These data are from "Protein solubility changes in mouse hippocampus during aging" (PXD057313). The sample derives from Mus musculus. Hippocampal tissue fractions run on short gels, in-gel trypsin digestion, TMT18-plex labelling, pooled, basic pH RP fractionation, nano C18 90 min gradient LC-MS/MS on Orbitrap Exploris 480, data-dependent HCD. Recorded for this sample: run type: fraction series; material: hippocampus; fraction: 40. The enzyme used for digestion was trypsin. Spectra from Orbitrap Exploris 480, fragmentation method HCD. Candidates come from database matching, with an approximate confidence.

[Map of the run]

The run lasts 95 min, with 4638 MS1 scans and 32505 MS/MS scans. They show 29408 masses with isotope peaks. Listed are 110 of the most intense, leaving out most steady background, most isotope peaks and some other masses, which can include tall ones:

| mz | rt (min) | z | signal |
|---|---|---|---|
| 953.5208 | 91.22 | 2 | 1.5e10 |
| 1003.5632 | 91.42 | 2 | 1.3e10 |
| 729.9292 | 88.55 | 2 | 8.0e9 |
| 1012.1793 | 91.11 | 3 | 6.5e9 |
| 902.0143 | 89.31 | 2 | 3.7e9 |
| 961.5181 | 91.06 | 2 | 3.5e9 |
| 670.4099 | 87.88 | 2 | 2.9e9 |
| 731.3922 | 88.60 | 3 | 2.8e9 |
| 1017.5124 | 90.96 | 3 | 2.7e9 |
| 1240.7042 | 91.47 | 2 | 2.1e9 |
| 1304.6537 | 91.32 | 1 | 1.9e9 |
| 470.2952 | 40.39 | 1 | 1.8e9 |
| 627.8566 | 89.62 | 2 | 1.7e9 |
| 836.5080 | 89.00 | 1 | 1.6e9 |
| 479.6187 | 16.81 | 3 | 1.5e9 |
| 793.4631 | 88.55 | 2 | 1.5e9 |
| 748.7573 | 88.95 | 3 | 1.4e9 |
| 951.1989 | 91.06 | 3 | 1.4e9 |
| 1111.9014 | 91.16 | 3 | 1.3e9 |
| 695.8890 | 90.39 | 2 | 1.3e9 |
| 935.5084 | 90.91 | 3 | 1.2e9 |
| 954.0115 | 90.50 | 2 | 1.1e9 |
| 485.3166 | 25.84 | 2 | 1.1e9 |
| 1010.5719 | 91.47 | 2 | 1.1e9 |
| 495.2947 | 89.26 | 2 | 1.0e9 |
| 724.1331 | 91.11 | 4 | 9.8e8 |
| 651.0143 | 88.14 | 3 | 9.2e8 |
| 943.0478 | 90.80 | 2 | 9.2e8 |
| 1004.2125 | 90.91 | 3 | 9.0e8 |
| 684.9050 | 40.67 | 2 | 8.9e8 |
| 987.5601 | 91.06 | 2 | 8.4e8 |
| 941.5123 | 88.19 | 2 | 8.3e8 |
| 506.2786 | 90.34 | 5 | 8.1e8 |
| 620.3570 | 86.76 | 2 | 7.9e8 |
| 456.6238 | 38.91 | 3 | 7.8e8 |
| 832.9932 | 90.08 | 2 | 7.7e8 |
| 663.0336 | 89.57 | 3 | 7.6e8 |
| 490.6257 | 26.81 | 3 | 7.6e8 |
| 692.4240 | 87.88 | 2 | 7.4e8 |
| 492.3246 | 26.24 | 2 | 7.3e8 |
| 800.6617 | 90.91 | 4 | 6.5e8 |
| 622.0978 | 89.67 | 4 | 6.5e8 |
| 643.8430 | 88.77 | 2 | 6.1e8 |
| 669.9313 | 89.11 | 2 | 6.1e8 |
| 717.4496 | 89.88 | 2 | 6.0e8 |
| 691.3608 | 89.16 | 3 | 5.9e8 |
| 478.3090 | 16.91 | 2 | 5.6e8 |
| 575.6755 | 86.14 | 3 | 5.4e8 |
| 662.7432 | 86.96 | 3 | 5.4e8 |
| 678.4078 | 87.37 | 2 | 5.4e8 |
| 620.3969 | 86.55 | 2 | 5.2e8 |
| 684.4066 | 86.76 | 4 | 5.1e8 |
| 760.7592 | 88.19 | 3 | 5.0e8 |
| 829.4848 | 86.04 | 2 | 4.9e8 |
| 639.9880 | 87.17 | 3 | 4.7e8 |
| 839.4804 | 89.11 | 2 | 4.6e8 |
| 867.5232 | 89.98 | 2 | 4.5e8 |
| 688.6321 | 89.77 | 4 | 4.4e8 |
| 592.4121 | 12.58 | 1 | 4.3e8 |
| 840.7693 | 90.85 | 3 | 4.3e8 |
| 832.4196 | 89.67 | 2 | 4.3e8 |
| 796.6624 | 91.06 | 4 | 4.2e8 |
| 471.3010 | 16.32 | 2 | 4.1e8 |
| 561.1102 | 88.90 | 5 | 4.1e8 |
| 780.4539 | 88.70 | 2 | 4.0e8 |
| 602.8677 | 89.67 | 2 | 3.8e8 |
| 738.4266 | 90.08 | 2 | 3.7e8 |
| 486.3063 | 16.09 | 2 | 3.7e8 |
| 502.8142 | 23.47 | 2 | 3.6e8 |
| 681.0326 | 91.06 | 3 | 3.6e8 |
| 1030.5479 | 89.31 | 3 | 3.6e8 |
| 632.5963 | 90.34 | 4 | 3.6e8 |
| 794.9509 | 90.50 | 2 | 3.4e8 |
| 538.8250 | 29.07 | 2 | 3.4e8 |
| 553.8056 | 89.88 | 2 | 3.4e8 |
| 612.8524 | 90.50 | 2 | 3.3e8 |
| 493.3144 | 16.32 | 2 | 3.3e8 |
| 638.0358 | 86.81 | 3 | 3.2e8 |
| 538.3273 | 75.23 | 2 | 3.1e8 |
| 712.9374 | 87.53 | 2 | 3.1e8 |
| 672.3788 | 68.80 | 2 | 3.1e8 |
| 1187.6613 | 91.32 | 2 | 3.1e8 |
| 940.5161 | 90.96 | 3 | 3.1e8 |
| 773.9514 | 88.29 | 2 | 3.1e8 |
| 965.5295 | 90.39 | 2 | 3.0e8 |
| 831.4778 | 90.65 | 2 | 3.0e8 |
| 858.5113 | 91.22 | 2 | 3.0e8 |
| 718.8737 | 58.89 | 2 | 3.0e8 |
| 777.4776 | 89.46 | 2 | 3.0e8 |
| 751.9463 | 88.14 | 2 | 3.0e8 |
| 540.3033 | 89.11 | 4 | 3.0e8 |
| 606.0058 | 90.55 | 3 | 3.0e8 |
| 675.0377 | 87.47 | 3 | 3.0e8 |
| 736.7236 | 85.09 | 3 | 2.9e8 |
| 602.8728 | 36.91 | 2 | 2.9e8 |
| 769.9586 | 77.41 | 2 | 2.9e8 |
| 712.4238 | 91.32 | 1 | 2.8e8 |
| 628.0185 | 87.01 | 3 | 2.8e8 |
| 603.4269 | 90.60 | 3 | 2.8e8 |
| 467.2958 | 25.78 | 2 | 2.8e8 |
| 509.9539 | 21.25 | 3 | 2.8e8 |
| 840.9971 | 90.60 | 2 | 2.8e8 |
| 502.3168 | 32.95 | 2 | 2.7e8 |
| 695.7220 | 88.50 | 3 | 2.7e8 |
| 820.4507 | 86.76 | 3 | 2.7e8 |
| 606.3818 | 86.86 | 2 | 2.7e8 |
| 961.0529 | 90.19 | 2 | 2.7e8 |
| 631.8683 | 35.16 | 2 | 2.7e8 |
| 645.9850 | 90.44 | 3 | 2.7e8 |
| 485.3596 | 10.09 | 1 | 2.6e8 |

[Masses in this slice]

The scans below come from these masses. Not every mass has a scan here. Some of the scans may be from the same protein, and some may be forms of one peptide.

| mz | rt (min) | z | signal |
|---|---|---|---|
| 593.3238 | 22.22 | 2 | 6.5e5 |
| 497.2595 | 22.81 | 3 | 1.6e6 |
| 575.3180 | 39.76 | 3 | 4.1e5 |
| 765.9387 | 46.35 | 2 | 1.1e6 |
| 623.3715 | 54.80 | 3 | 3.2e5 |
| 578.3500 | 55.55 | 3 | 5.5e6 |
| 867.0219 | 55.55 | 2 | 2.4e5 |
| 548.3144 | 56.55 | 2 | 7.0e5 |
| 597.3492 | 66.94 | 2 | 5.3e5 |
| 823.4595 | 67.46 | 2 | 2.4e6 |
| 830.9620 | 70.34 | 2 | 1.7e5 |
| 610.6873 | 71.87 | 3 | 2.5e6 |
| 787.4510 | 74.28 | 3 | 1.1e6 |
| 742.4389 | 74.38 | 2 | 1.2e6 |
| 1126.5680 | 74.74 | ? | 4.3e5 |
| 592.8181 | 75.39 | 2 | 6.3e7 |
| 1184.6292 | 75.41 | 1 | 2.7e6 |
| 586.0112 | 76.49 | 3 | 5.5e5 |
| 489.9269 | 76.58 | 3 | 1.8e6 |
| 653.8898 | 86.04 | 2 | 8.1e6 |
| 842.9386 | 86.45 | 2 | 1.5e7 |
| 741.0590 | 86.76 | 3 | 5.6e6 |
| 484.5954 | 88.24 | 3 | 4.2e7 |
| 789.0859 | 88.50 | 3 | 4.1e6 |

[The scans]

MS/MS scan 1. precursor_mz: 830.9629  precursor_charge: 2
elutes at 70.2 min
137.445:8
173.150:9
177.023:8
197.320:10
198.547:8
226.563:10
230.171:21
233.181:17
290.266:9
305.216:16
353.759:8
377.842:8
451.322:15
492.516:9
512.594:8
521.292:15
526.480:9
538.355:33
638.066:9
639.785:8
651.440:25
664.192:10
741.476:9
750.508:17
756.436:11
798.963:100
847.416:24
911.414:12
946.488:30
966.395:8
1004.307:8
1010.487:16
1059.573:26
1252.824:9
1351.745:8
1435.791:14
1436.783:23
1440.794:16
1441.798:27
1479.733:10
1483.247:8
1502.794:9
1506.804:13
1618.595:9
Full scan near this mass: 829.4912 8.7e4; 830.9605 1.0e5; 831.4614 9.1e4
Candidates, best first:
#1 [+304.2071]-SEM[+15.9949]QDVISK[+304.2071] (near certain, 99%)
Protein: Phosphatidylinositol 3,4,5-trisphosphate-dependent Rac exchanger 2 protein (Prex2, Q3LAC4)
Labelled peaks: tag ion = 305.216 | y_1 = 451.322 | b_2 = 521.292 | y_2 = 538.355 | y_3 = 651.440 | y_4 = 750.508 | parent-CH4SO^2 = 798.963 | b_5-CH4SO = 847.416 | b_5 = 911.414 | b_6-CH4SO = 946.488 | b_6 = 1010.487 | b_7-CH4SO = 1059.573

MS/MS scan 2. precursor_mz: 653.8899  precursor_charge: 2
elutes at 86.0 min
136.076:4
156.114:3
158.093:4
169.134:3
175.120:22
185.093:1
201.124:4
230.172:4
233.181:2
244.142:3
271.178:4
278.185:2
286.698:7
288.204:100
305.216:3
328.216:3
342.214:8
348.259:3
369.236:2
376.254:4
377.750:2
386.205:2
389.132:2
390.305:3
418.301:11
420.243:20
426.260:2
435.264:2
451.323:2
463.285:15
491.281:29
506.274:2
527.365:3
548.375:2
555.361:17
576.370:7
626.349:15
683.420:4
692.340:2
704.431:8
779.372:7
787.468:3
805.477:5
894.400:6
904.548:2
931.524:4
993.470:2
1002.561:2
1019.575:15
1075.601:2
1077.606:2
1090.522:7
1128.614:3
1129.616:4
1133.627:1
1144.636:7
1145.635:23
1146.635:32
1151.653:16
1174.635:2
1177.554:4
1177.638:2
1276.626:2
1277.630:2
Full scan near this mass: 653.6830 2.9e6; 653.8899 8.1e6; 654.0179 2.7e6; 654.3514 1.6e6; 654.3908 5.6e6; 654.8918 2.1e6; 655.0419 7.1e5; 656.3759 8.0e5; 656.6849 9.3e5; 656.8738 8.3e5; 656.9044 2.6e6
Candidates, best first:
#1 [+304.2071]-ASLQTVDIR (near certain, 99%)
Protein: Transient receptor potential cation channel subfamily M member 3 (Trpm3, J9SQF3)
Labelled peaks: y_1-NH3 = 158.093 | y_1 = 175.120 | internal SL = 201.124 | y_2-NH3 = 271.178 | y_2 = 288.204 | tag ion = 305.216 | a_1 = 348.259 | b_1 = 376.254 | y_3-NH3 = 386.205 | b_2 = 463.285 | a_3 = 548.375 | b_3 = 576.370 | b_4 = 704.431 | b_5-H2O = 787.468 | b_5 = 805.477 | b_6 = 904.548 | y_8 = 931.524 | b_7 = 1019.575

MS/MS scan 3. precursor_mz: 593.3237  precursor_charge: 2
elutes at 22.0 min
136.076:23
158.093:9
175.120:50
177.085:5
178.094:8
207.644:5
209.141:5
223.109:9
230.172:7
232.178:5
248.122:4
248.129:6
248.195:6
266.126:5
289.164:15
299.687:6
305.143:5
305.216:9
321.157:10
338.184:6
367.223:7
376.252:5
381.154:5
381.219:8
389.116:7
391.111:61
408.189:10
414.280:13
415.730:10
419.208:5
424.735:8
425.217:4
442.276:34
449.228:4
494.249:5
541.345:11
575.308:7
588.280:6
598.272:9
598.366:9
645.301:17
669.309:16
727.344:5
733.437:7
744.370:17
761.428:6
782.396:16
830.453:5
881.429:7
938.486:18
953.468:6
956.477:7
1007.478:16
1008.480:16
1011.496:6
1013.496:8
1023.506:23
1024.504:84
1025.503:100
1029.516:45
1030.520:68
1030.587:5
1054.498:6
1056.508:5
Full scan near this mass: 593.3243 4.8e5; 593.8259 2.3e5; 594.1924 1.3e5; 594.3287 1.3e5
Candidates, best first:
#1 [+304.2071]-HVGYSYR (near certain, 99%)
Protein: Glutamate receptor 1 (Gria1, P23818)
Labelled peaks: imm(Y) = 136.076 | y_1-NH3 = 158.093 | y_1 = 175.120 | tag ion = 305.216 | y_2-NH3 = 321.157 | y_2 = 338.184 | b_4^2 = 381.219 | y_3-NH3 = 408.189 | a_1 = 414.280 | b_5-H2O^2 = 415.730 | b_5^2 = 424.735 | y_3 = 425.217 | b_1 = 442.276 | b_2 = 541.345 | y_4 = 588.280 | b_3 = 598.366 | y_5 = 645.301 | y_6-NH3 = 727.344 | a_4 = 733.437 | y_6 = 744.370 | b_4 = 761.428 | b_5-H2O = 830.453

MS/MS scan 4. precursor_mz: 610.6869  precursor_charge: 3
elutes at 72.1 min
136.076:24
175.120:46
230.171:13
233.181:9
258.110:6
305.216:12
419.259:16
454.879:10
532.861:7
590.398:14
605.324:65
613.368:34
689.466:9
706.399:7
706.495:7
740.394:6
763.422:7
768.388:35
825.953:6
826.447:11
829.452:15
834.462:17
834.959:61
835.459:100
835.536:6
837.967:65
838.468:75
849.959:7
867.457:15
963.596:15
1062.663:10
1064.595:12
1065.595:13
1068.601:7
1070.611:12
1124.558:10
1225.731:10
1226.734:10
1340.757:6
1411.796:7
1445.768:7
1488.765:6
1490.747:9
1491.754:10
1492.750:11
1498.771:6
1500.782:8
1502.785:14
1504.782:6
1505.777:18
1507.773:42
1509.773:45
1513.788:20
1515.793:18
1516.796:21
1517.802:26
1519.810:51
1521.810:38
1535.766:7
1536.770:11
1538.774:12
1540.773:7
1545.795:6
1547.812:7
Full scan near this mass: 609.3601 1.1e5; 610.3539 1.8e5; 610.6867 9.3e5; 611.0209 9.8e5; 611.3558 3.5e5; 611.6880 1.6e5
Candidates, best first:
#1 [+304.2071]-NADYVQEVK[+304.2071]R (near certain, 99%)
Protein: Synaptic vesicle membrane protein VAT-1 homolog-like (Vat1l, Q80TB8)
Labelled peaks: imm(Y) = 136.076 | y_1 = 175.120 | tag ion = 305.216 | b_1 = 419.259 | y_2-NH3 = 590.398 | b_3 = 605.324 | y_7^2 = 613.368 | y_3-NH3 = 689.466 | y_9^2 = 706.399 | y_3 = 706.495 | a_4 = 740.394 | b_4 = 768.388 | y_4 = 835.536 | b_5 = 867.457 | y_5 = 963.596 | y_6 = 1062.663 | b_7 = 1124.558 | y_7 = 1225.731 | y_7 isotope = 1226.734 | y_8 = 1340.757 | y_9 = 1411.796

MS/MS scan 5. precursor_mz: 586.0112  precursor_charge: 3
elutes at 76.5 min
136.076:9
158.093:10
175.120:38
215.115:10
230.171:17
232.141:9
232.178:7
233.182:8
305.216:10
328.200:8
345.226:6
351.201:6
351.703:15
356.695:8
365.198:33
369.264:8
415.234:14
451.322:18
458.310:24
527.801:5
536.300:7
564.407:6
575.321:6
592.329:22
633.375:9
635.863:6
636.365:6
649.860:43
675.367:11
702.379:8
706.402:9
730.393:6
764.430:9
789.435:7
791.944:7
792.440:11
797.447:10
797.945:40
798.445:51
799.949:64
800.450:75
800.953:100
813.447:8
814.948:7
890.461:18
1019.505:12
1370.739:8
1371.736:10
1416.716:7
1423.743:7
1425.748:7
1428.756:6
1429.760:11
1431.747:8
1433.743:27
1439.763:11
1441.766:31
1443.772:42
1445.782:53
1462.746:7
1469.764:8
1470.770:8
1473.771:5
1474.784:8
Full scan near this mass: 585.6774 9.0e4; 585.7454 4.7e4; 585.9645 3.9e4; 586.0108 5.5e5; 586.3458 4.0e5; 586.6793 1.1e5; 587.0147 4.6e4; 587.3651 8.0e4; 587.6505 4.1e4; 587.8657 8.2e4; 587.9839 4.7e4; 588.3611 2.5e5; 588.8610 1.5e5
Candidates, best first:
#1 [+304.2071]-K[+304.2071]ESTDEILGR (near certain, 99%)
Protein: Rab3 GTPase-activating protein catalytic subunit (Rab3gap1, Q80UJ7)
Labelled peaks: y_1-NH3 = 158.093 | y_1 = 175.120 | y_2-NH3 = 215.115 | y_2 = 232.141 | tag ion = 305.216 | y_3-NH3 = 328.200 | y_3 = 345.226 | b_1^2 = 369.264 | y_4 = 458.310 | b_6^2 = 649.860 | y_6 = 702.379 | b_7^2 = 706.402 | y_8 = 890.461 | y_9 = 1019.505

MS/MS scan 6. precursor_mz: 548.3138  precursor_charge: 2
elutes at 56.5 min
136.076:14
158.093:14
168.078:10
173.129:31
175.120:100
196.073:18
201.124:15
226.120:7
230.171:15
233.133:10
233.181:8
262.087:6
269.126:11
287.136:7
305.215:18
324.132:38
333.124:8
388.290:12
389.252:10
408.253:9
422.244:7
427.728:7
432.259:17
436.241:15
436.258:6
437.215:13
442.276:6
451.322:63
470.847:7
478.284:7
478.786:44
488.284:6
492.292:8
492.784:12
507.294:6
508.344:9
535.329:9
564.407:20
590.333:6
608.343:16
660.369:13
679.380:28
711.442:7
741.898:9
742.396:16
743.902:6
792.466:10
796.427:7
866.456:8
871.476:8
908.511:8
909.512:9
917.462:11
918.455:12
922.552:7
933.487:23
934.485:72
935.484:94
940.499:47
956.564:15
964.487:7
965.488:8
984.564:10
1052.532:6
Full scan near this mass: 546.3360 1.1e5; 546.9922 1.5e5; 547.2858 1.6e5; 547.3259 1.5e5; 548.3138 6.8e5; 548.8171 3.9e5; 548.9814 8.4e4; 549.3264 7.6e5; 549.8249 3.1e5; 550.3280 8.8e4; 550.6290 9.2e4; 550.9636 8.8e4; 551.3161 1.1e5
Candidates, best first:
#1 [+304.2071]-MATALER (near certain, 98%)
Protein: Transient receptor potential cation channel subfamily M member 3 (Trpm3, J9SQF3)
Labelled peaks: y_1-NH3 = 158.093 | y_1 = 175.120 | y_2-NH3 = 287.136 | tag ion = 305.215 | b_1 = 436.258 | y_4 = 488.284 | b_2 = 507.294 | b_3-H2O = 590.333 | b_3 = 608.343 | y_6 = 660.369 | b_4 = 679.380 | b_5 = 792.466

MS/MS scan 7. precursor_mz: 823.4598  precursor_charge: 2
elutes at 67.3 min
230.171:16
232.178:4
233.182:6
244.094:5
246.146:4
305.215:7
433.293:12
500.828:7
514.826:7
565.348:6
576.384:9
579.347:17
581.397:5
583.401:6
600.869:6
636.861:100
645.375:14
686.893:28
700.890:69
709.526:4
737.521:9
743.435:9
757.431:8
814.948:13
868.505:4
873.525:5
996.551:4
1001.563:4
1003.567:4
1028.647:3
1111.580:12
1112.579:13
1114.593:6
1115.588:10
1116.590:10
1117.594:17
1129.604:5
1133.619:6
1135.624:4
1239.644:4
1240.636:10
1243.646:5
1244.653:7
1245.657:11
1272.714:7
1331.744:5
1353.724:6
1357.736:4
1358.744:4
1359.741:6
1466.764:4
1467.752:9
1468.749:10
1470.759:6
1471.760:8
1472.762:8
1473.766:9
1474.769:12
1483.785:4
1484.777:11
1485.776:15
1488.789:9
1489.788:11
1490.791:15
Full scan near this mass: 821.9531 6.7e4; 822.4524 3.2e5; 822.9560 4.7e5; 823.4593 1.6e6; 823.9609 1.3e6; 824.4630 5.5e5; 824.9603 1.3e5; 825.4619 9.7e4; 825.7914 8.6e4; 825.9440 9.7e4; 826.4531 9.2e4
Candidates, best first:
#1 [+304.2071]-K[+304.2071]QYEDQLN (very likely, 95%)
Protein: Ryanodine receptor 2 (Ryr2, E9Q401)
Labelled peaks: y_2 = 246.146 | tag ion = 305.215 | b_4^2 = 579.347 | b_5^2 = 636.861 | b_6^2 = 700.890 | a_1 = 709.526 | b_1 = 737.521 | b_7^2 = 757.431 | parent-NH3^2 = 814.948 | b_3 = 1028.647 | b_5 = 1272.714

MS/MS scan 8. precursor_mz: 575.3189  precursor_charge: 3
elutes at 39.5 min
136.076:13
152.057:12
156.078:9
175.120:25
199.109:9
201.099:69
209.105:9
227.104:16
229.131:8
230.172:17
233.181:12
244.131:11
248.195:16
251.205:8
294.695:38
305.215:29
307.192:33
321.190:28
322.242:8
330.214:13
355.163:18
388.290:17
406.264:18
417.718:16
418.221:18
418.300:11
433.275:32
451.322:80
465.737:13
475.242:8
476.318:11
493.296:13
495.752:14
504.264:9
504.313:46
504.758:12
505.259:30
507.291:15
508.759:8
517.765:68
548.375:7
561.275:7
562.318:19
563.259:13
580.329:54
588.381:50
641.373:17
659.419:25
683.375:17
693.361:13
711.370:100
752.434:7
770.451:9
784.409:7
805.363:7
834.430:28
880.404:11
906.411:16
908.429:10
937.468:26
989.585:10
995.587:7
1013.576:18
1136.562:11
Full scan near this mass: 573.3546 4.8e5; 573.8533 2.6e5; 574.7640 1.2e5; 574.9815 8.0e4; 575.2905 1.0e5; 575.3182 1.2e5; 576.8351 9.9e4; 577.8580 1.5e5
Candidates, best first:
#1 [+304.2071]-TSSMPEQAHK[+304.2071] (near certain, 99%)
Protein: Lon protease homolog 2, peroxisomal (Lonp2, Q9DBN5)
Labelled peaks: y_2^2 = 294.695 | tag ion = 305.215 | y_3^2 = 330.214 | internal PEQ = 355.163 | b_1 = 406.264 | y_1 = 451.322 | b_2 = 493.296 | y_6^2 = 507.291 | b_3-H2O = 562.318 | internal PEQAH = 563.259 | b_3 = 580.329 | y_2 = 588.381 | y_3 = 659.419 | a_4 = 683.375 | b_4-H2O = 693.361 | b_4 = 711.370 | y_4-NH3 = 770.451 | b_6 = 937.468 | y_6 = 1013.576 | b_8 = 1136.562

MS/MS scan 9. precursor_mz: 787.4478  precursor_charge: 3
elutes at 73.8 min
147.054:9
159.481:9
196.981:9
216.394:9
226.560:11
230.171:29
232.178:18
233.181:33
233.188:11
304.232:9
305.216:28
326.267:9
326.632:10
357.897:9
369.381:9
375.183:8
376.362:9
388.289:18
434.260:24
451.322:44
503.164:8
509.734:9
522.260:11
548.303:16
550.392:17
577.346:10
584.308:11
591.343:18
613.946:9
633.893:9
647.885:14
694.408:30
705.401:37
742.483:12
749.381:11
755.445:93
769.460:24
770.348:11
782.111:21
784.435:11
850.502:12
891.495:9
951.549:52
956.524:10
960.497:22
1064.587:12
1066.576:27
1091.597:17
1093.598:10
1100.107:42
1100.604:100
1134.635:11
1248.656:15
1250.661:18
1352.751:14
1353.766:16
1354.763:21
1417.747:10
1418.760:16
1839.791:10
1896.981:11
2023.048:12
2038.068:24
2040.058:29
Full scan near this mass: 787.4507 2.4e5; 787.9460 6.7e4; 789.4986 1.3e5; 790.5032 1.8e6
Candidates, best first:
#1 [+304.2071]-ENSNK[+304.2071]IDTGVNEK[+304.2071] (near certain, 99%)
Protein: Pericentriolar material 1 protein (Pcm1, Q9R0L6)
Labelled peaks: tag ion = 305.216 | b_1 = 434.260 | y_1 = 451.322 | b_2 = 548.303 | b_5^2 = 591.343 | b_6^2 = 647.885 | y_3 = 694.408 | b_7^2 = 705.401 | b_4 = 749.381 | b_9^2 = 784.435 | y_5 = 850.502 | y_6 = 951.549 | y_7 = 1066.576

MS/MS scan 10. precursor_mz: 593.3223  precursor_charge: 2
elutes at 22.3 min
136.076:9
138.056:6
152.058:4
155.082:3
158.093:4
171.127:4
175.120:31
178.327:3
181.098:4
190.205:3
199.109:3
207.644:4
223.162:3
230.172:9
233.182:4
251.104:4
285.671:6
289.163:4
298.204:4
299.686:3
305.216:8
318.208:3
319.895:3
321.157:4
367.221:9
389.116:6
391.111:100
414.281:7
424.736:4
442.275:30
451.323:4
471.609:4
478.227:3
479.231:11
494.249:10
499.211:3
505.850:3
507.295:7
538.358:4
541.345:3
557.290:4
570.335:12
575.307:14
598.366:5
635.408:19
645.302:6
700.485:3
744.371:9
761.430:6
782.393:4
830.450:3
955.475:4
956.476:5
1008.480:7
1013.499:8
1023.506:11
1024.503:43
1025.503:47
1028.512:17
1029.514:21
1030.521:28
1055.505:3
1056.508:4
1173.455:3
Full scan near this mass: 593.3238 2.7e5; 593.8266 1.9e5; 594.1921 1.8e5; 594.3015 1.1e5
The same precursor as scan 3 and at about the same time. Shared peaks include that scan's b_1, b_2, b_3, b_4, b_5^2, y_1, y_5 and y_6.
Candidates, best first:
#1 [+304.2071]-HVGYSYR (near certain, 99%)
Protein: Glutamate receptor 1 (Gria1, P23818)
Labelled peaks: imm(Y) = 136.076 | y_1-NH3 = 158.093 | y_1 = 175.120 | tag ion = 305.216 | y_2-NH3 = 321.157 | a_1 = 414.281 | b_5^2 = 424.736 | b_1 = 442.275 | b_2 = 541.345 | b_3 = 598.366 | y_5 = 645.302 | y_6 = 744.371 | b_4 = 761.430 | b_5-H2O = 830.450

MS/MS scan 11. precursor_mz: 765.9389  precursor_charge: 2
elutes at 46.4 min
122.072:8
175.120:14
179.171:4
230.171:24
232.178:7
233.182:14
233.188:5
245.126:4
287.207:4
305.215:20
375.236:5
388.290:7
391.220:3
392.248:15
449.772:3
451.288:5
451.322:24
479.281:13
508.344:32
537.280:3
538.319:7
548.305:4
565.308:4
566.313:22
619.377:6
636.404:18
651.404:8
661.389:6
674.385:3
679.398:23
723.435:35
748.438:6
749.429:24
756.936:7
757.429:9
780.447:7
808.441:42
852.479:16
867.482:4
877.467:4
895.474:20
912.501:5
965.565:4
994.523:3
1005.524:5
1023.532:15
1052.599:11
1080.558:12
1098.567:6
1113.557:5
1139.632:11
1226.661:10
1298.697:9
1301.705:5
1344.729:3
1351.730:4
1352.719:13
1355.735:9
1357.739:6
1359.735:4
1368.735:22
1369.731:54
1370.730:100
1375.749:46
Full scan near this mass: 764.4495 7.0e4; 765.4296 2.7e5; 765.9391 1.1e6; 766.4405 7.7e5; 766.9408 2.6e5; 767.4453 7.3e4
Candidates, best first:
#1 [+304.2071]-SSSLESQGK[+304.2071] (near certain, 99%)
Protein: FERM domain-containing protein 4A (Frmd4a, Q8BIE6)
Labelled peaks: tag ion = 305.215 | b_1 = 392.248 | a_2 = 451.288 | y_1 = 451.322 | b_2 = 479.281 | y_2 = 508.344 | a_3 = 538.319 | b_3-H2O = 548.305 | b_3 = 566.313 | y_3-NH3 = 619.377 | y_3 = 636.404 | a_4 = 651.404 | b_4-H2O = 661.389 | b_4 = 679.398 | y_4 = 723.435 | parent-H2O^2 = 756.936 | parent-NH3^2 = 757.429 | a_5 = 780.447 | b_5 = 808.441 | y_5 = 852.479 | a_6 = 867.482 | b_6-H2O = 877.467 | b_6 = 895.474 | y_6 = 965.565 | b_7-H2O = 1005.524 | b_7 = 1023.532 | y_7 = 1052.599 | b_8 = 1080.558 | y_8 = 1139.632

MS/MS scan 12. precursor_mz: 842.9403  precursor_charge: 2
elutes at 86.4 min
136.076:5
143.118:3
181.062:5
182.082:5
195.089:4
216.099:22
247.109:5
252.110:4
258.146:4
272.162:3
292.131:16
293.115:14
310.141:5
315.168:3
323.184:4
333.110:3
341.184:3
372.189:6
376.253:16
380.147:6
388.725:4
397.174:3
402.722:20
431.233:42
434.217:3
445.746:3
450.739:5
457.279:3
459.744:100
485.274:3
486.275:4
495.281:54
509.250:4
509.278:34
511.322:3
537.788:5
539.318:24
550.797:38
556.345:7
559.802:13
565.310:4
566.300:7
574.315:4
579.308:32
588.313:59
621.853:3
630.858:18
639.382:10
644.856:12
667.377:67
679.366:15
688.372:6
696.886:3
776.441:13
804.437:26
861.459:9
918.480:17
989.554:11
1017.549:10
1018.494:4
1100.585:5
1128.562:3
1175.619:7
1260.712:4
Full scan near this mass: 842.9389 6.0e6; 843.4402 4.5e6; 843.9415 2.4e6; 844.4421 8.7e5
Candidates, best first:
#1 [+304.2071]-AYQHGGVTGLSQY (near certain, 99%)
Protein: Regulator of nonsense transcripts 1 (Upf1, Q9EPU0)
Labelled peaks: imm(Y) = 136.076 | y_1 = 182.082 | internal HG = 195.089 | internal SQ = 216.099 | internal HGG = 252.110 | internal GVT = 258.146 | internal TGL = 272.162 | y_2-H2O = 292.131 | y_2-NH3 = 293.115 | y_2 = 310.141 | internal GGVT = 315.168 | b_1 = 376.253 | y_3-NH3 = 380.147 | y_3 = 397.174 | b_6-H2O^2 = 450.739 | b_6^2 = 459.744 | b_7^2 = 509.278 | a_2 = 511.322 | b_2 = 539.318 | b_8-H2O^2 = 550.797 | b_8^2 = 559.802 | b_9-H2O^2 = 579.308 | b_9^2 = 588.313 | a_3 = 639.382 | b_10^2 = 644.856 | b_3 = 667.377 | b_11-H2O^2 = 679.366 | b_11^2 = 688.372 | a_4 = 776.441 | b_4 = 804.437 | b_5 = 861.459 | b_6 = 918.480 | a_7 = 989.554 | b_7 = 1017.549 | y_10 = 1018.494 | b_8-H2O = 1100.585 | b_9 = 1175.619

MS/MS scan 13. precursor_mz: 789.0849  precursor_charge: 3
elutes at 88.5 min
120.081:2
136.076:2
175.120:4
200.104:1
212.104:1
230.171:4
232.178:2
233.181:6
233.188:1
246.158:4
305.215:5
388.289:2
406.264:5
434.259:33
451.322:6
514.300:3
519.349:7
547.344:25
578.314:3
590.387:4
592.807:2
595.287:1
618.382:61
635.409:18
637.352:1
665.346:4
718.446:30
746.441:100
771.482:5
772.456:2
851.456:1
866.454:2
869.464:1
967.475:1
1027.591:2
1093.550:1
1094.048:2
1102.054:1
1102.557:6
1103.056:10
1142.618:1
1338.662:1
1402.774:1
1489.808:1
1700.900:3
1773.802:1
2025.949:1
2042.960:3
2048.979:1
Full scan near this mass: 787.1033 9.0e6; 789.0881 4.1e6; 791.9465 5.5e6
Candidates, best first:
#1 [+304.2071]-GSESPNSFLDQEYRK[+304.2071] (very likely, 90%)
Protein: Connector enhancer of kinase suppressor of ras 2 (Cnksr2, Q80YA9)
Labelled peaks: imm(F) = 120.081 | imm(Y) = 136.076 | tag ion = 305.215 | y_1 = 451.322 | y_5^2 = 514.300 | b_3 = 578.314 | a_4 = 637.352 | b_4 = 665.346 | y_5 = 1027.591 | y_6 = 1142.618 | b_10 = 1338.662 | y_8 = 1402.774 | y_9 = 1489.808 | y_11 = 1700.900

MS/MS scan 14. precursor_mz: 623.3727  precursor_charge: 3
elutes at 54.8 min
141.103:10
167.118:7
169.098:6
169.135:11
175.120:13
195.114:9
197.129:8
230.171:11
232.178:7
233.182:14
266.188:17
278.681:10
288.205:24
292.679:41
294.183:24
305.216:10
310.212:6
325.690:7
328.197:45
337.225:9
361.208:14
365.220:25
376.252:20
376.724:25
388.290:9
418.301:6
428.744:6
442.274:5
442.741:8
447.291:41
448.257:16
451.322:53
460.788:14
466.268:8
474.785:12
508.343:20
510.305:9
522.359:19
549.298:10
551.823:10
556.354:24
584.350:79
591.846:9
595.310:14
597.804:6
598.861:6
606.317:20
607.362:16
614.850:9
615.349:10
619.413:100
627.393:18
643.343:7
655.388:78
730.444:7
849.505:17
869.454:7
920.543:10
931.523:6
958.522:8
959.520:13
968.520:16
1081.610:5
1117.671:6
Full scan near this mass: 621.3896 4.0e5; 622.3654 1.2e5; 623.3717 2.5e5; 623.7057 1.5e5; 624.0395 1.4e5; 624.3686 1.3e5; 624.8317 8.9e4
Candidates, best first:
#1 [+304.2071]-AAHAPPVATEPAK[+304.2071] (near certain, 99%)
Protein: Zinc finger protein 865 (Znf865, Q3U3I9)
Labelled peaks: internal AP-CO = 141.103 | internal PP-CO = 167.118 | internal AP = 169.098 | internal PV-CO = 169.135 | internal PP = 195.114 | internal PV = 197.129 | b_3^2 = 292.679 | internal PPV = 294.183 | tag ion = 305.216 | y_3^2 = 310.212 | b_4^2 = 328.197 | internal APPV = 365.220 | b_1 = 376.252 | b_5^2 = 376.724 | b_2 = 447.291 | y_1 = 451.322 | internal PPVAT = 466.268 | b_7^2 = 474.785 | b_8^2 = 510.305 | y_2 = 522.359 | b_9-H2O^2 = 551.823 | a_3 = 556.354 | b_3 = 584.350 | internal PPVATE = 595.310 | y_9^2 = 607.362 | y_3 = 619.413 | a_4 = 627.393 | b_4 = 655.388 | y_4-H2O = 730.444 | y_6 = 920.543

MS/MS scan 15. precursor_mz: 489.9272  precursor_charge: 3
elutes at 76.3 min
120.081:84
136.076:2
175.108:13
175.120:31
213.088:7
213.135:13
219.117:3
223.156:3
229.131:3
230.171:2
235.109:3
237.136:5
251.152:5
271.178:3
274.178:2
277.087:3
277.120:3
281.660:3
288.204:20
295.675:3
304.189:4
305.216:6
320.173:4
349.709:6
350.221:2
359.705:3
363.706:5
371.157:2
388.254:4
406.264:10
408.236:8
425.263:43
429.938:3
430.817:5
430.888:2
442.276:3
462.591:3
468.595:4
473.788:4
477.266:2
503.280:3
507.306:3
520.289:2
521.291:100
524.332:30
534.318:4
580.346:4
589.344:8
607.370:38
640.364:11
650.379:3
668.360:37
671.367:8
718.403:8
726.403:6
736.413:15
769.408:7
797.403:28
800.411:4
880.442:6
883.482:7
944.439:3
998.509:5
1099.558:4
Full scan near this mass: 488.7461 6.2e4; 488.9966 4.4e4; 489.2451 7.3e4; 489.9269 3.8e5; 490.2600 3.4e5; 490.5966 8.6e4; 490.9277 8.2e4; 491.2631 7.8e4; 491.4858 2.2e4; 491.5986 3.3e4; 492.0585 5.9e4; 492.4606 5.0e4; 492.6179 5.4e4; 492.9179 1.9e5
Candidates, best first:
#1 [+304.2071]-TDFEM[+15.9949]VHLR (near certain, 99%)
Protein: Rab3 GTPase-activating protein catalytic subunit (Rab3gap1, Q80UJ7)
Labelled peaks: imm(F) = 120.081 | y_1 = 175.120 | y_3^2 = 213.135 | internal HL-CO = 223.156 | internal VH = 237.136 | internal HL = 251.152 | y_2-NH3 = 271.178 | internal EM[+15.9949] = 277.087 | internal FE = 277.120 | y_2 = 288.204 | tag ion = 305.216 | internal VHL = 350.221 | b_1 = 406.264 | y_3-NH3 = 408.236 | y_3 = 425.263 | parent-CH4SO^3 = 468.595 | b_2-H2O = 503.280 | y_4-NH3 = 507.306 | b_2 = 521.291 | y_4 = 524.332 | y_5-CH4SO = 607.370 | a_3 = 640.364 | b_3 = 668.360 | y_5 = 671.367 | y_6-CH4SO = 736.413 | a_4 = 769.408 | b_4 = 797.403 | y_6 = 800.411 | b_5-CH4SO = 880.442 | y_7-CH4SO = 883.482 | b_5 = 944.439 | y_8-CH4SO = 998.509

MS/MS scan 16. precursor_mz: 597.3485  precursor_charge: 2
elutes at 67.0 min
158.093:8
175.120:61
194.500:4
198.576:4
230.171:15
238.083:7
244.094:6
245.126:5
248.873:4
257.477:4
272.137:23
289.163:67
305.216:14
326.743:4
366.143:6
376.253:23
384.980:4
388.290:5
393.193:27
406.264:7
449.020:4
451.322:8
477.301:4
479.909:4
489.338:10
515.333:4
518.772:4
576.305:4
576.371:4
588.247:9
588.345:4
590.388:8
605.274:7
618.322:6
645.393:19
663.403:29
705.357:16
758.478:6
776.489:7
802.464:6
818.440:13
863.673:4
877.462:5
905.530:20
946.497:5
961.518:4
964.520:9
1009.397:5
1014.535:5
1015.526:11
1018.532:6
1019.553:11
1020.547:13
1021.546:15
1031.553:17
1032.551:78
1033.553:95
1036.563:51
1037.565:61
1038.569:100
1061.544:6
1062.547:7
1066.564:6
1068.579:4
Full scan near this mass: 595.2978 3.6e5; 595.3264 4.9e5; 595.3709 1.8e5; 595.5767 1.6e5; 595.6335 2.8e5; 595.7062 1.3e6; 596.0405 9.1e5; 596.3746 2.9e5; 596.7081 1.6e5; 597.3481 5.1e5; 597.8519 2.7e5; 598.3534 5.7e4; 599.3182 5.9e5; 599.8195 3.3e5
Candidates, best first:
#1 [+304.2071]-ALSSLENR (near certain, 99%)
Protein: Transmembrane protein 143 (Tmem143, Q8VD26)
Labelled peaks: y_1-NH3 = 158.093 | y_1 = 175.120 | y_2-NH3 = 272.137 | y_2 = 289.163 | tag ion = 305.216 | b_1 = 376.253 | b_2 = 489.338 | b_3 = 576.371 | parent-H2O^2 = 588.345 | y_5 = 618.322 | b_4-H2O = 645.393 | b_4 = 663.403 | y_6 = 705.357 | b_5-H2O = 758.478 | b_5 = 776.489 | y_7 = 818.440 | b_6 = 905.530

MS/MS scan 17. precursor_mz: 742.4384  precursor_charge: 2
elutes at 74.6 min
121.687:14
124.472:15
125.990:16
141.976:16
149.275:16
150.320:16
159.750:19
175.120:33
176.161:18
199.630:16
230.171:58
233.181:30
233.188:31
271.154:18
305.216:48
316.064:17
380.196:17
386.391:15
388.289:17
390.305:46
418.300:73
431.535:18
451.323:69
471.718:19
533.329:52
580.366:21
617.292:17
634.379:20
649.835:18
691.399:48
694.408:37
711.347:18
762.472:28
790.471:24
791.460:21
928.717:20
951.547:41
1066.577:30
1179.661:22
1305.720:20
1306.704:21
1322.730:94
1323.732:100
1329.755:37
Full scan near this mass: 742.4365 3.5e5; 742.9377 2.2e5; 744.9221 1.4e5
Relative to scan 9, this peptide measures about 876.46 Da lighter. The peaks in common include that scan's y_1, y_3, y_6 and y_7.
Candidates, best first:
#1 [+304.2071]-IDTGVNEK[+304.2071] (near certain, 99%)
Protein: Pericentriolar material 1 protein (Pcm1, Q9R0L6)
Labelled peaks: tag ion = 305.216 | a_1 = 390.305 | b_1 = 418.300 | y_1 = 451.323 | b_2 = 533.329 | y_2 = 580.366 | b_3 = 634.379 | b_4 = 691.399 | y_3 = 694.408 | a_5 = 762.472 | b_5 = 790.471 | y_6 = 951.547 | y_7 = 1066.577

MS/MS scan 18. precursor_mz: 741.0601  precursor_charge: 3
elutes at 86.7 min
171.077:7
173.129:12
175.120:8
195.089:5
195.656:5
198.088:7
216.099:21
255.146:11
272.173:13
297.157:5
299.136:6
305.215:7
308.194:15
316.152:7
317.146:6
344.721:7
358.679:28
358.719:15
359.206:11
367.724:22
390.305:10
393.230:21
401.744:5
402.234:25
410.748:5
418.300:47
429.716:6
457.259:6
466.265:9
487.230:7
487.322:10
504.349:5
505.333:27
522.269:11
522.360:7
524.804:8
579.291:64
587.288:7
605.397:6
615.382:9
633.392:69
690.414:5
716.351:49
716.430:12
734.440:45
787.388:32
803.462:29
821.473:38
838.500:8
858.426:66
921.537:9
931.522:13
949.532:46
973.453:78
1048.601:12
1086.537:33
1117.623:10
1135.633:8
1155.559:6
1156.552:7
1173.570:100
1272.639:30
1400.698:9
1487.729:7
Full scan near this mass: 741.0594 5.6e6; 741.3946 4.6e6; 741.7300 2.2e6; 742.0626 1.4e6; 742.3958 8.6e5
Candidates, best first:
#1 [+304.2071]-ISQTSQVSIDAAHGYSPR (near certain, 99%)
Protein: Ryanodine receptor 2 (Ryr2, E9Q401)
Labelled peaks: y_1 = 175.120 | internal HG = 195.089 | internal SQ-H2O = 198.088 | internal SQ = 216.099 | y_2-NH3 = 255.146 | y_2 = 272.173 | internal SQT-H2O = 299.136 | tag ion = 305.215 | internal SID = 316.152 | internal SQT = 317.146 | y_6^2 = 358.679 | y_3 = 359.206 | a_1 = 390.305 | b_1 = 418.300 | y_8^2 = 429.716 | y_9^2 = 487.230 | b_2-H2O = 487.322 | b_2 = 505.333 | y_4 = 522.269 | y_5 = 579.291 | y_11^2 = 587.288 | a_3 = 605.397 | b_3-H2O = 615.382 | b_3 = 633.392 | y_6 = 716.351 | b_4-H2O = 716.430 | b_4 = 734.440 | y_7 = 787.388 | b_5-H2O = 803.462 | b_5 = 821.473 | y_8 = 858.426 | a_6 = 921.537 | b_6-H2O = 931.522 | b_6 = 949.532 | y_9 = 973.453 | b_7 = 1048.601 | y_10 = 1086.537 | b_8-H2O = 1117.623 | b_8 = 1135.633 | y_11-H2O = 1155.559 | y_11-NH3 = 1156.552 | y_11 = 1173.570 | y_12 = 1272.639 | y_13 = 1400.698 | y_14 = 1487.729

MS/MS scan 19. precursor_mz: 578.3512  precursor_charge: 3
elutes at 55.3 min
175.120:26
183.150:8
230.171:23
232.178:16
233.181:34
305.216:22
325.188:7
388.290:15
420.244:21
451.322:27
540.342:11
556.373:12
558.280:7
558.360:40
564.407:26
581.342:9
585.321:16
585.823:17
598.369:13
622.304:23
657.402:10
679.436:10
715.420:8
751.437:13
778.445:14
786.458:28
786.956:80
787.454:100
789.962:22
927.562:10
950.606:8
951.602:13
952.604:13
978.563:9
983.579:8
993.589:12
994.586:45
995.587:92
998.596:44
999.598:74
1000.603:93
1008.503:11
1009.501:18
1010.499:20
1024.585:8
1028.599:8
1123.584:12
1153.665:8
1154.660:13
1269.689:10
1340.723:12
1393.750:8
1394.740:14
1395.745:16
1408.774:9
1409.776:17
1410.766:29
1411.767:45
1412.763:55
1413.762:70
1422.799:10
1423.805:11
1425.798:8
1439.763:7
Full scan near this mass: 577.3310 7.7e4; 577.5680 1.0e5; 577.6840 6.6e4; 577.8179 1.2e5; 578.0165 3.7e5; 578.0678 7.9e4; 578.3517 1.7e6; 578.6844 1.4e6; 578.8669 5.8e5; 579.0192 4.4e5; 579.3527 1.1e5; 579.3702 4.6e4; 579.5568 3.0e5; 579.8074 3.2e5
Candidates, best first:
#1 [+304.2071]-DSDK[+304.2071]DLK[+304.2071] (very likely, 90%)
Protein: Receptor-type tyrosine-protein phosphatase gamma (Ptprg, Q05909)
Labelled peaks: tag ion = 305.216 | b_1 = 420.244 | y_1 = 451.322 | y_4^2 = 556.373 | y_2 = 564.407 | b_5^2 = 585.321 | b_5^2 isotope = 585.823 | b_3 = 622.304 | y_6^2 = 657.402 | y_3 = 679.436

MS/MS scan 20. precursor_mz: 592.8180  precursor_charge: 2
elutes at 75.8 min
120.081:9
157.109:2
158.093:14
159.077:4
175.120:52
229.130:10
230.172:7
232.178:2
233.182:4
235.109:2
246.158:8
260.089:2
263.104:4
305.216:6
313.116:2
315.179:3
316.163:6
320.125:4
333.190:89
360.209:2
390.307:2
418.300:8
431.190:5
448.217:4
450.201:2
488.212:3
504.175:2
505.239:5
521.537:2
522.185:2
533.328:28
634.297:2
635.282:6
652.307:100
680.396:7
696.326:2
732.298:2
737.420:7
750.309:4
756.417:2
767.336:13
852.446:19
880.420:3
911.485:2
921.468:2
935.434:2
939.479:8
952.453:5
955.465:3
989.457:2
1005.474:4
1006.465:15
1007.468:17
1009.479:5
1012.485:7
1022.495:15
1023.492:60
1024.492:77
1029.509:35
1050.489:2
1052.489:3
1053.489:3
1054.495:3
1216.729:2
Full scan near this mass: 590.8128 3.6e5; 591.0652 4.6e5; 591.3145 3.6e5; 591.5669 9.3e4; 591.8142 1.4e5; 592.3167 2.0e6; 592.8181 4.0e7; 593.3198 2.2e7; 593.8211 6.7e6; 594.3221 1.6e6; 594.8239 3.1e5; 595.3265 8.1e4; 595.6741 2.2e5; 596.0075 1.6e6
Candidates, best first:
#1 [+304.2071]-IDFGDSAR (near certain, 99%)
Protein: Guanine nucleotide-binding protein G(i) subunit alpha-1 (Gnai1, B2RSH2)
Labelled peaks: imm(F) = 120.081 | y_1-H2O = 157.109 | y_1-NH3 = 158.093 | internal SA = 159.077 | y_1 = 175.120 | y_2-NH3 = 229.130 | internal DF-CO = 235.109 | y_2 = 246.158 | internal GDS = 260.089 | internal DF = 263.104 | tag ion = 305.216 | y_3-H2O = 315.179 | y_3-NH3 = 316.163 | internal DFG = 320.125 | y_3 = 333.190 | a_1 = 390.307 | b_1 = 418.300 | y_4-NH3 = 431.190 | y_4 = 448.217 | y_5-NH3 = 488.212 | y_5 = 505.239 | b_2 = 533.328 | y_6-H2O = 634.297 | y_6-NH3 = 635.282 | y_6 = 652.307 | b_3 = 680.396 | b_4 = 737.420 | y_7-NH3 = 750.309 | y_7 = 767.336 | b_5 = 852.446 | a_6 = 911.485 | b_6-H2O = 921.468 | b_6 = 939.479

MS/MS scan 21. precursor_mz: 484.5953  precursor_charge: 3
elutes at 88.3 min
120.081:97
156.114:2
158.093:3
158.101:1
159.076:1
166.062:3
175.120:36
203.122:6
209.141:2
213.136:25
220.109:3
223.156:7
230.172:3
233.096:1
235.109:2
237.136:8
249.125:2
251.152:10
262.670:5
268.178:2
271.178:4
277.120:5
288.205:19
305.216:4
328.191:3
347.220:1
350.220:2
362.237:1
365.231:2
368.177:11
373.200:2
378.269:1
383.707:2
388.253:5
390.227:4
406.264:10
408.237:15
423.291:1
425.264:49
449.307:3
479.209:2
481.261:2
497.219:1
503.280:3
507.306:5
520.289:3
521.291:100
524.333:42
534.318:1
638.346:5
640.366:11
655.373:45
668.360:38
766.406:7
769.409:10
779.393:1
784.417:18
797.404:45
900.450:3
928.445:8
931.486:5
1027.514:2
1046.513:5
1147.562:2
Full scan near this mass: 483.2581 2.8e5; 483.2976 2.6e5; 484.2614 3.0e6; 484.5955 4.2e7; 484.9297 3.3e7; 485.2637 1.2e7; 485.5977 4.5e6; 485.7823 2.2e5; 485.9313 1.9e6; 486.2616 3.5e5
Against scan 15, the neutral mass is about 16.00 Da lighter. The peaks in common include that scan's b_2, b_3, b_4, y_1, y_2, y_3, y_3^2 and y_4. Shifted by that mass: that scan's b_5 to 928.445, y_5 to 655.373, y_6 to 784.417.
Candidates, best first:
#1 [+304.2071]-TDFEMVHLR (near certain, 99%)
Protein: Rab3 GTPase-activating protein catalytic subunit (Rab3gap1, Q80UJ7)
Labelled peaks: imm(F) = 120.081 | y_1-NH3 = 158.093 | y_1 = 175.120 | internal VH-CO = 209.141 | y_3^2 = 213.136 | internal HL-CO = 223.156 | internal VH = 237.136 | internal FE-CO = 249.125 | internal HL = 251.152 | y_4^2 = 262.670 | y_2-NH3 = 271.178 | internal FE = 277.120 | y_2 = 288.205 | tag ion = 305.216 | y_5^2 = 328.191 | internal VHL = 350.220 | internal MVH = 368.177 | a_1 = 378.269 | y_6-H2O^2 = 383.707 | b_1 = 406.264 | y_3-NH3 = 408.237 | y_3 = 425.264 | internal MVHL = 481.261 | internal EMVH = 497.219 | b_2-H2O = 503.280 | y_4-NH3 = 507.306 | b_2 = 521.291 | y_4 = 524.333 | y_5-NH3 = 638.346 | a_3 = 640.366 | y_5 = 655.373 | b_3 = 668.360 | y_6-H2O = 766.406 | a_4 = 769.409 | b_4-H2O = 779.393 | y_6 = 784.417 | b_4 = 797.404 | a_5 = 900.450 | b_5 = 928.445 | y_7 = 931.486 | b_6 = 1027.514 | y_8 = 1046.513

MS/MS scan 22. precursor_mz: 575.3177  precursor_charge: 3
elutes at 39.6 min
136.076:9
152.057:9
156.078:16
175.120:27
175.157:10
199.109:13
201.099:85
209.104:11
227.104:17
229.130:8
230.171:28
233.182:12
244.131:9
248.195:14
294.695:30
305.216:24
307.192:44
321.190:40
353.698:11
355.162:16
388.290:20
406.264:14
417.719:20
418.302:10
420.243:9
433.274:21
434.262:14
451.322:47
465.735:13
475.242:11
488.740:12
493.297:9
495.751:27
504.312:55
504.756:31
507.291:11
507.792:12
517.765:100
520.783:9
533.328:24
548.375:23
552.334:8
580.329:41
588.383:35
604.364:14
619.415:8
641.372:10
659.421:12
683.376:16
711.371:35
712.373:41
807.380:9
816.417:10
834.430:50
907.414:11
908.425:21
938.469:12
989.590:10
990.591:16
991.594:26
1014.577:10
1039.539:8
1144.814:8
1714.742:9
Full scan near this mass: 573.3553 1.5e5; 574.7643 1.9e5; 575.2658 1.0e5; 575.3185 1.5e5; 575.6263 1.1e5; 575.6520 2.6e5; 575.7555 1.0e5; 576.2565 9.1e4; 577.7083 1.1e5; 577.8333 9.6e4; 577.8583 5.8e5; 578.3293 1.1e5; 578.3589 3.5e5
Same precursor as scan 8 and at about the same time. Shared peaks include scan 8's b_2, b_3, b_4, y_1, y_2, y_2^2, y_3 and y_6^2.
Candidates, best first:
#1 [+304.2071]-TSSMPEQAHK[+304.2071] (near certain, 99%)
Protein: Lon protease homolog 2, peroxisomal (Lonp2, Q9DBN5)
Labelled peaks: y_2^2 = 294.695 | tag ion = 305.216 | b_1 = 406.264 | y_1 = 451.322 | b_2 = 493.297 | y_6^2 = 507.291 | y_6^2 isotope = 507.792 | a_3 = 552.334 | b_3 = 580.329 | y_2 = 588.383 | y_3 = 659.421 | a_4 = 683.376 | b_4 = 711.371

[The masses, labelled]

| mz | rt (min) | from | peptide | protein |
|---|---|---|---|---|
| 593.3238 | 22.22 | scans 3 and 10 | [+304.2071]-HVGYSYR | Gria1 |
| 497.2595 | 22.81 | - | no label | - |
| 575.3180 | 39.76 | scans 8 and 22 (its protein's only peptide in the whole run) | [+304.2071]-TSSMPEQAHK[+304.2071] | Lonp2 (rests on one peptide) |
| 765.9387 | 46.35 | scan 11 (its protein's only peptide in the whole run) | [+304.2071]-SSSLESQGK[+304.2071] | Frmd4a (rests on one peptide) |
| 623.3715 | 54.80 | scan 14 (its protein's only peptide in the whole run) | [+304.2071]-AAHAPPVATEPAK[+304.2071] | Znf865 (rests on one peptide) |
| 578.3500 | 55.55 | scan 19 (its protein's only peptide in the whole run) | [+304.2071]-DSDK[+304.2071]DLK[+304.2071] | Ptprg (rests on one peptide) |
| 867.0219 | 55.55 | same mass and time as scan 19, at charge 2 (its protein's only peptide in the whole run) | [+304.2071]-DSDK[+304.2071]DLK[+304.2071] | Ptprg (rests on one peptide) |
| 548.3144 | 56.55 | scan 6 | [+304.2071]-MATALER | Trpm3 |
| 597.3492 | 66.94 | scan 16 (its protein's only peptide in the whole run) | [+304.2071]-ALSSLENR | Tmem143 (rests on one peptide) |
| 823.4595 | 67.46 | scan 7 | [+304.2071]-K[+304.2071]QYEDQLN | Ryr2 |
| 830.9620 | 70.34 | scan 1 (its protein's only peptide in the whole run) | [+304.2071]-SEM[+15.9949]QDVISK[+304.2071] | Prex2 (rests on one peptide) |
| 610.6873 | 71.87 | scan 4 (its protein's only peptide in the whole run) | [+304.2071]-NADYVQEVK[+304.2071]R | Vat1l (rests on one peptide) |
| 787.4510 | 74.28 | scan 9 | [+304.2071]-ENSNK[+304.2071]IDTGVNEK[+304.2071] | Pcm1 |
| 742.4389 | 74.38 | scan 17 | [+304.2071]-IDTGVNEK[+304.2071] | Pcm1 |
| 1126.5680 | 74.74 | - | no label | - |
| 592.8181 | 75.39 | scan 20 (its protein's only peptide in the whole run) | [+304.2071]-IDFGDSAR | Gnai1 (rests on one peptide) |
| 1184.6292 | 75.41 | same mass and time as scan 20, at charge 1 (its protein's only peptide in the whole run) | [+304.2071]-IDFGDSAR | Gnai1 (rests on one peptide) |
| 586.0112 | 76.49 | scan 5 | [+304.2071]-K[+304.2071]ESTDEILGR | Rab3gap1 |
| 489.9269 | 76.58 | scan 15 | [+304.2071]-TDFEM[+15.9949]VHLR | Rab3gap1 |
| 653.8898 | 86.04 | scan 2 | [+304.2071]-ASLQTVDIR | Trpm3 |
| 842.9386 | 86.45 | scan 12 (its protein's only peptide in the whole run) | [+304.2071]-AYQHGGVTGLSQY | Upf1 (rests on one peptide) |
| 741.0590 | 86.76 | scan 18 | [+304.2071]-ISQTSQVSIDAAHGYSPR | Ryr2 |
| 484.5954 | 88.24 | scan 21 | [+304.2071]-TDFEMVHLR | Rab3gap1 |
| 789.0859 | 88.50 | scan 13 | [+304.2071]-GSESPNSFLDQEYRK[+304.2071] | Cnksr2 |

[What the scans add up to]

- Scans 2 and 6: 2 peptides of Transient receptor potential cation channel subfamily M member 3 (Trpm3, J9SQF3). These scans cover residues 1269-1277 and 1288-1294 of its 1732 residues.
- Scans 5, 15 and 21: 2 peptides of Rab3 GTPase-activating protein catalytic subunit (Rab3gap1, Q80UJ7). These scans cover residues 188-196 and 338-347 of its 981 residues.
- Scans 7 and 18: 2 peptides of Ryanodine receptor 2 (Ryr2, E9Q401). These scans cover residues 2806-2823 and 4959-4966 of its 4966 residues.
- Scans 9 and 17: 2 peptides of Pericentriolar material 1 protein (Pcm1, Q9R0L6). These scans cover residues 715-727 of its 2025 residues.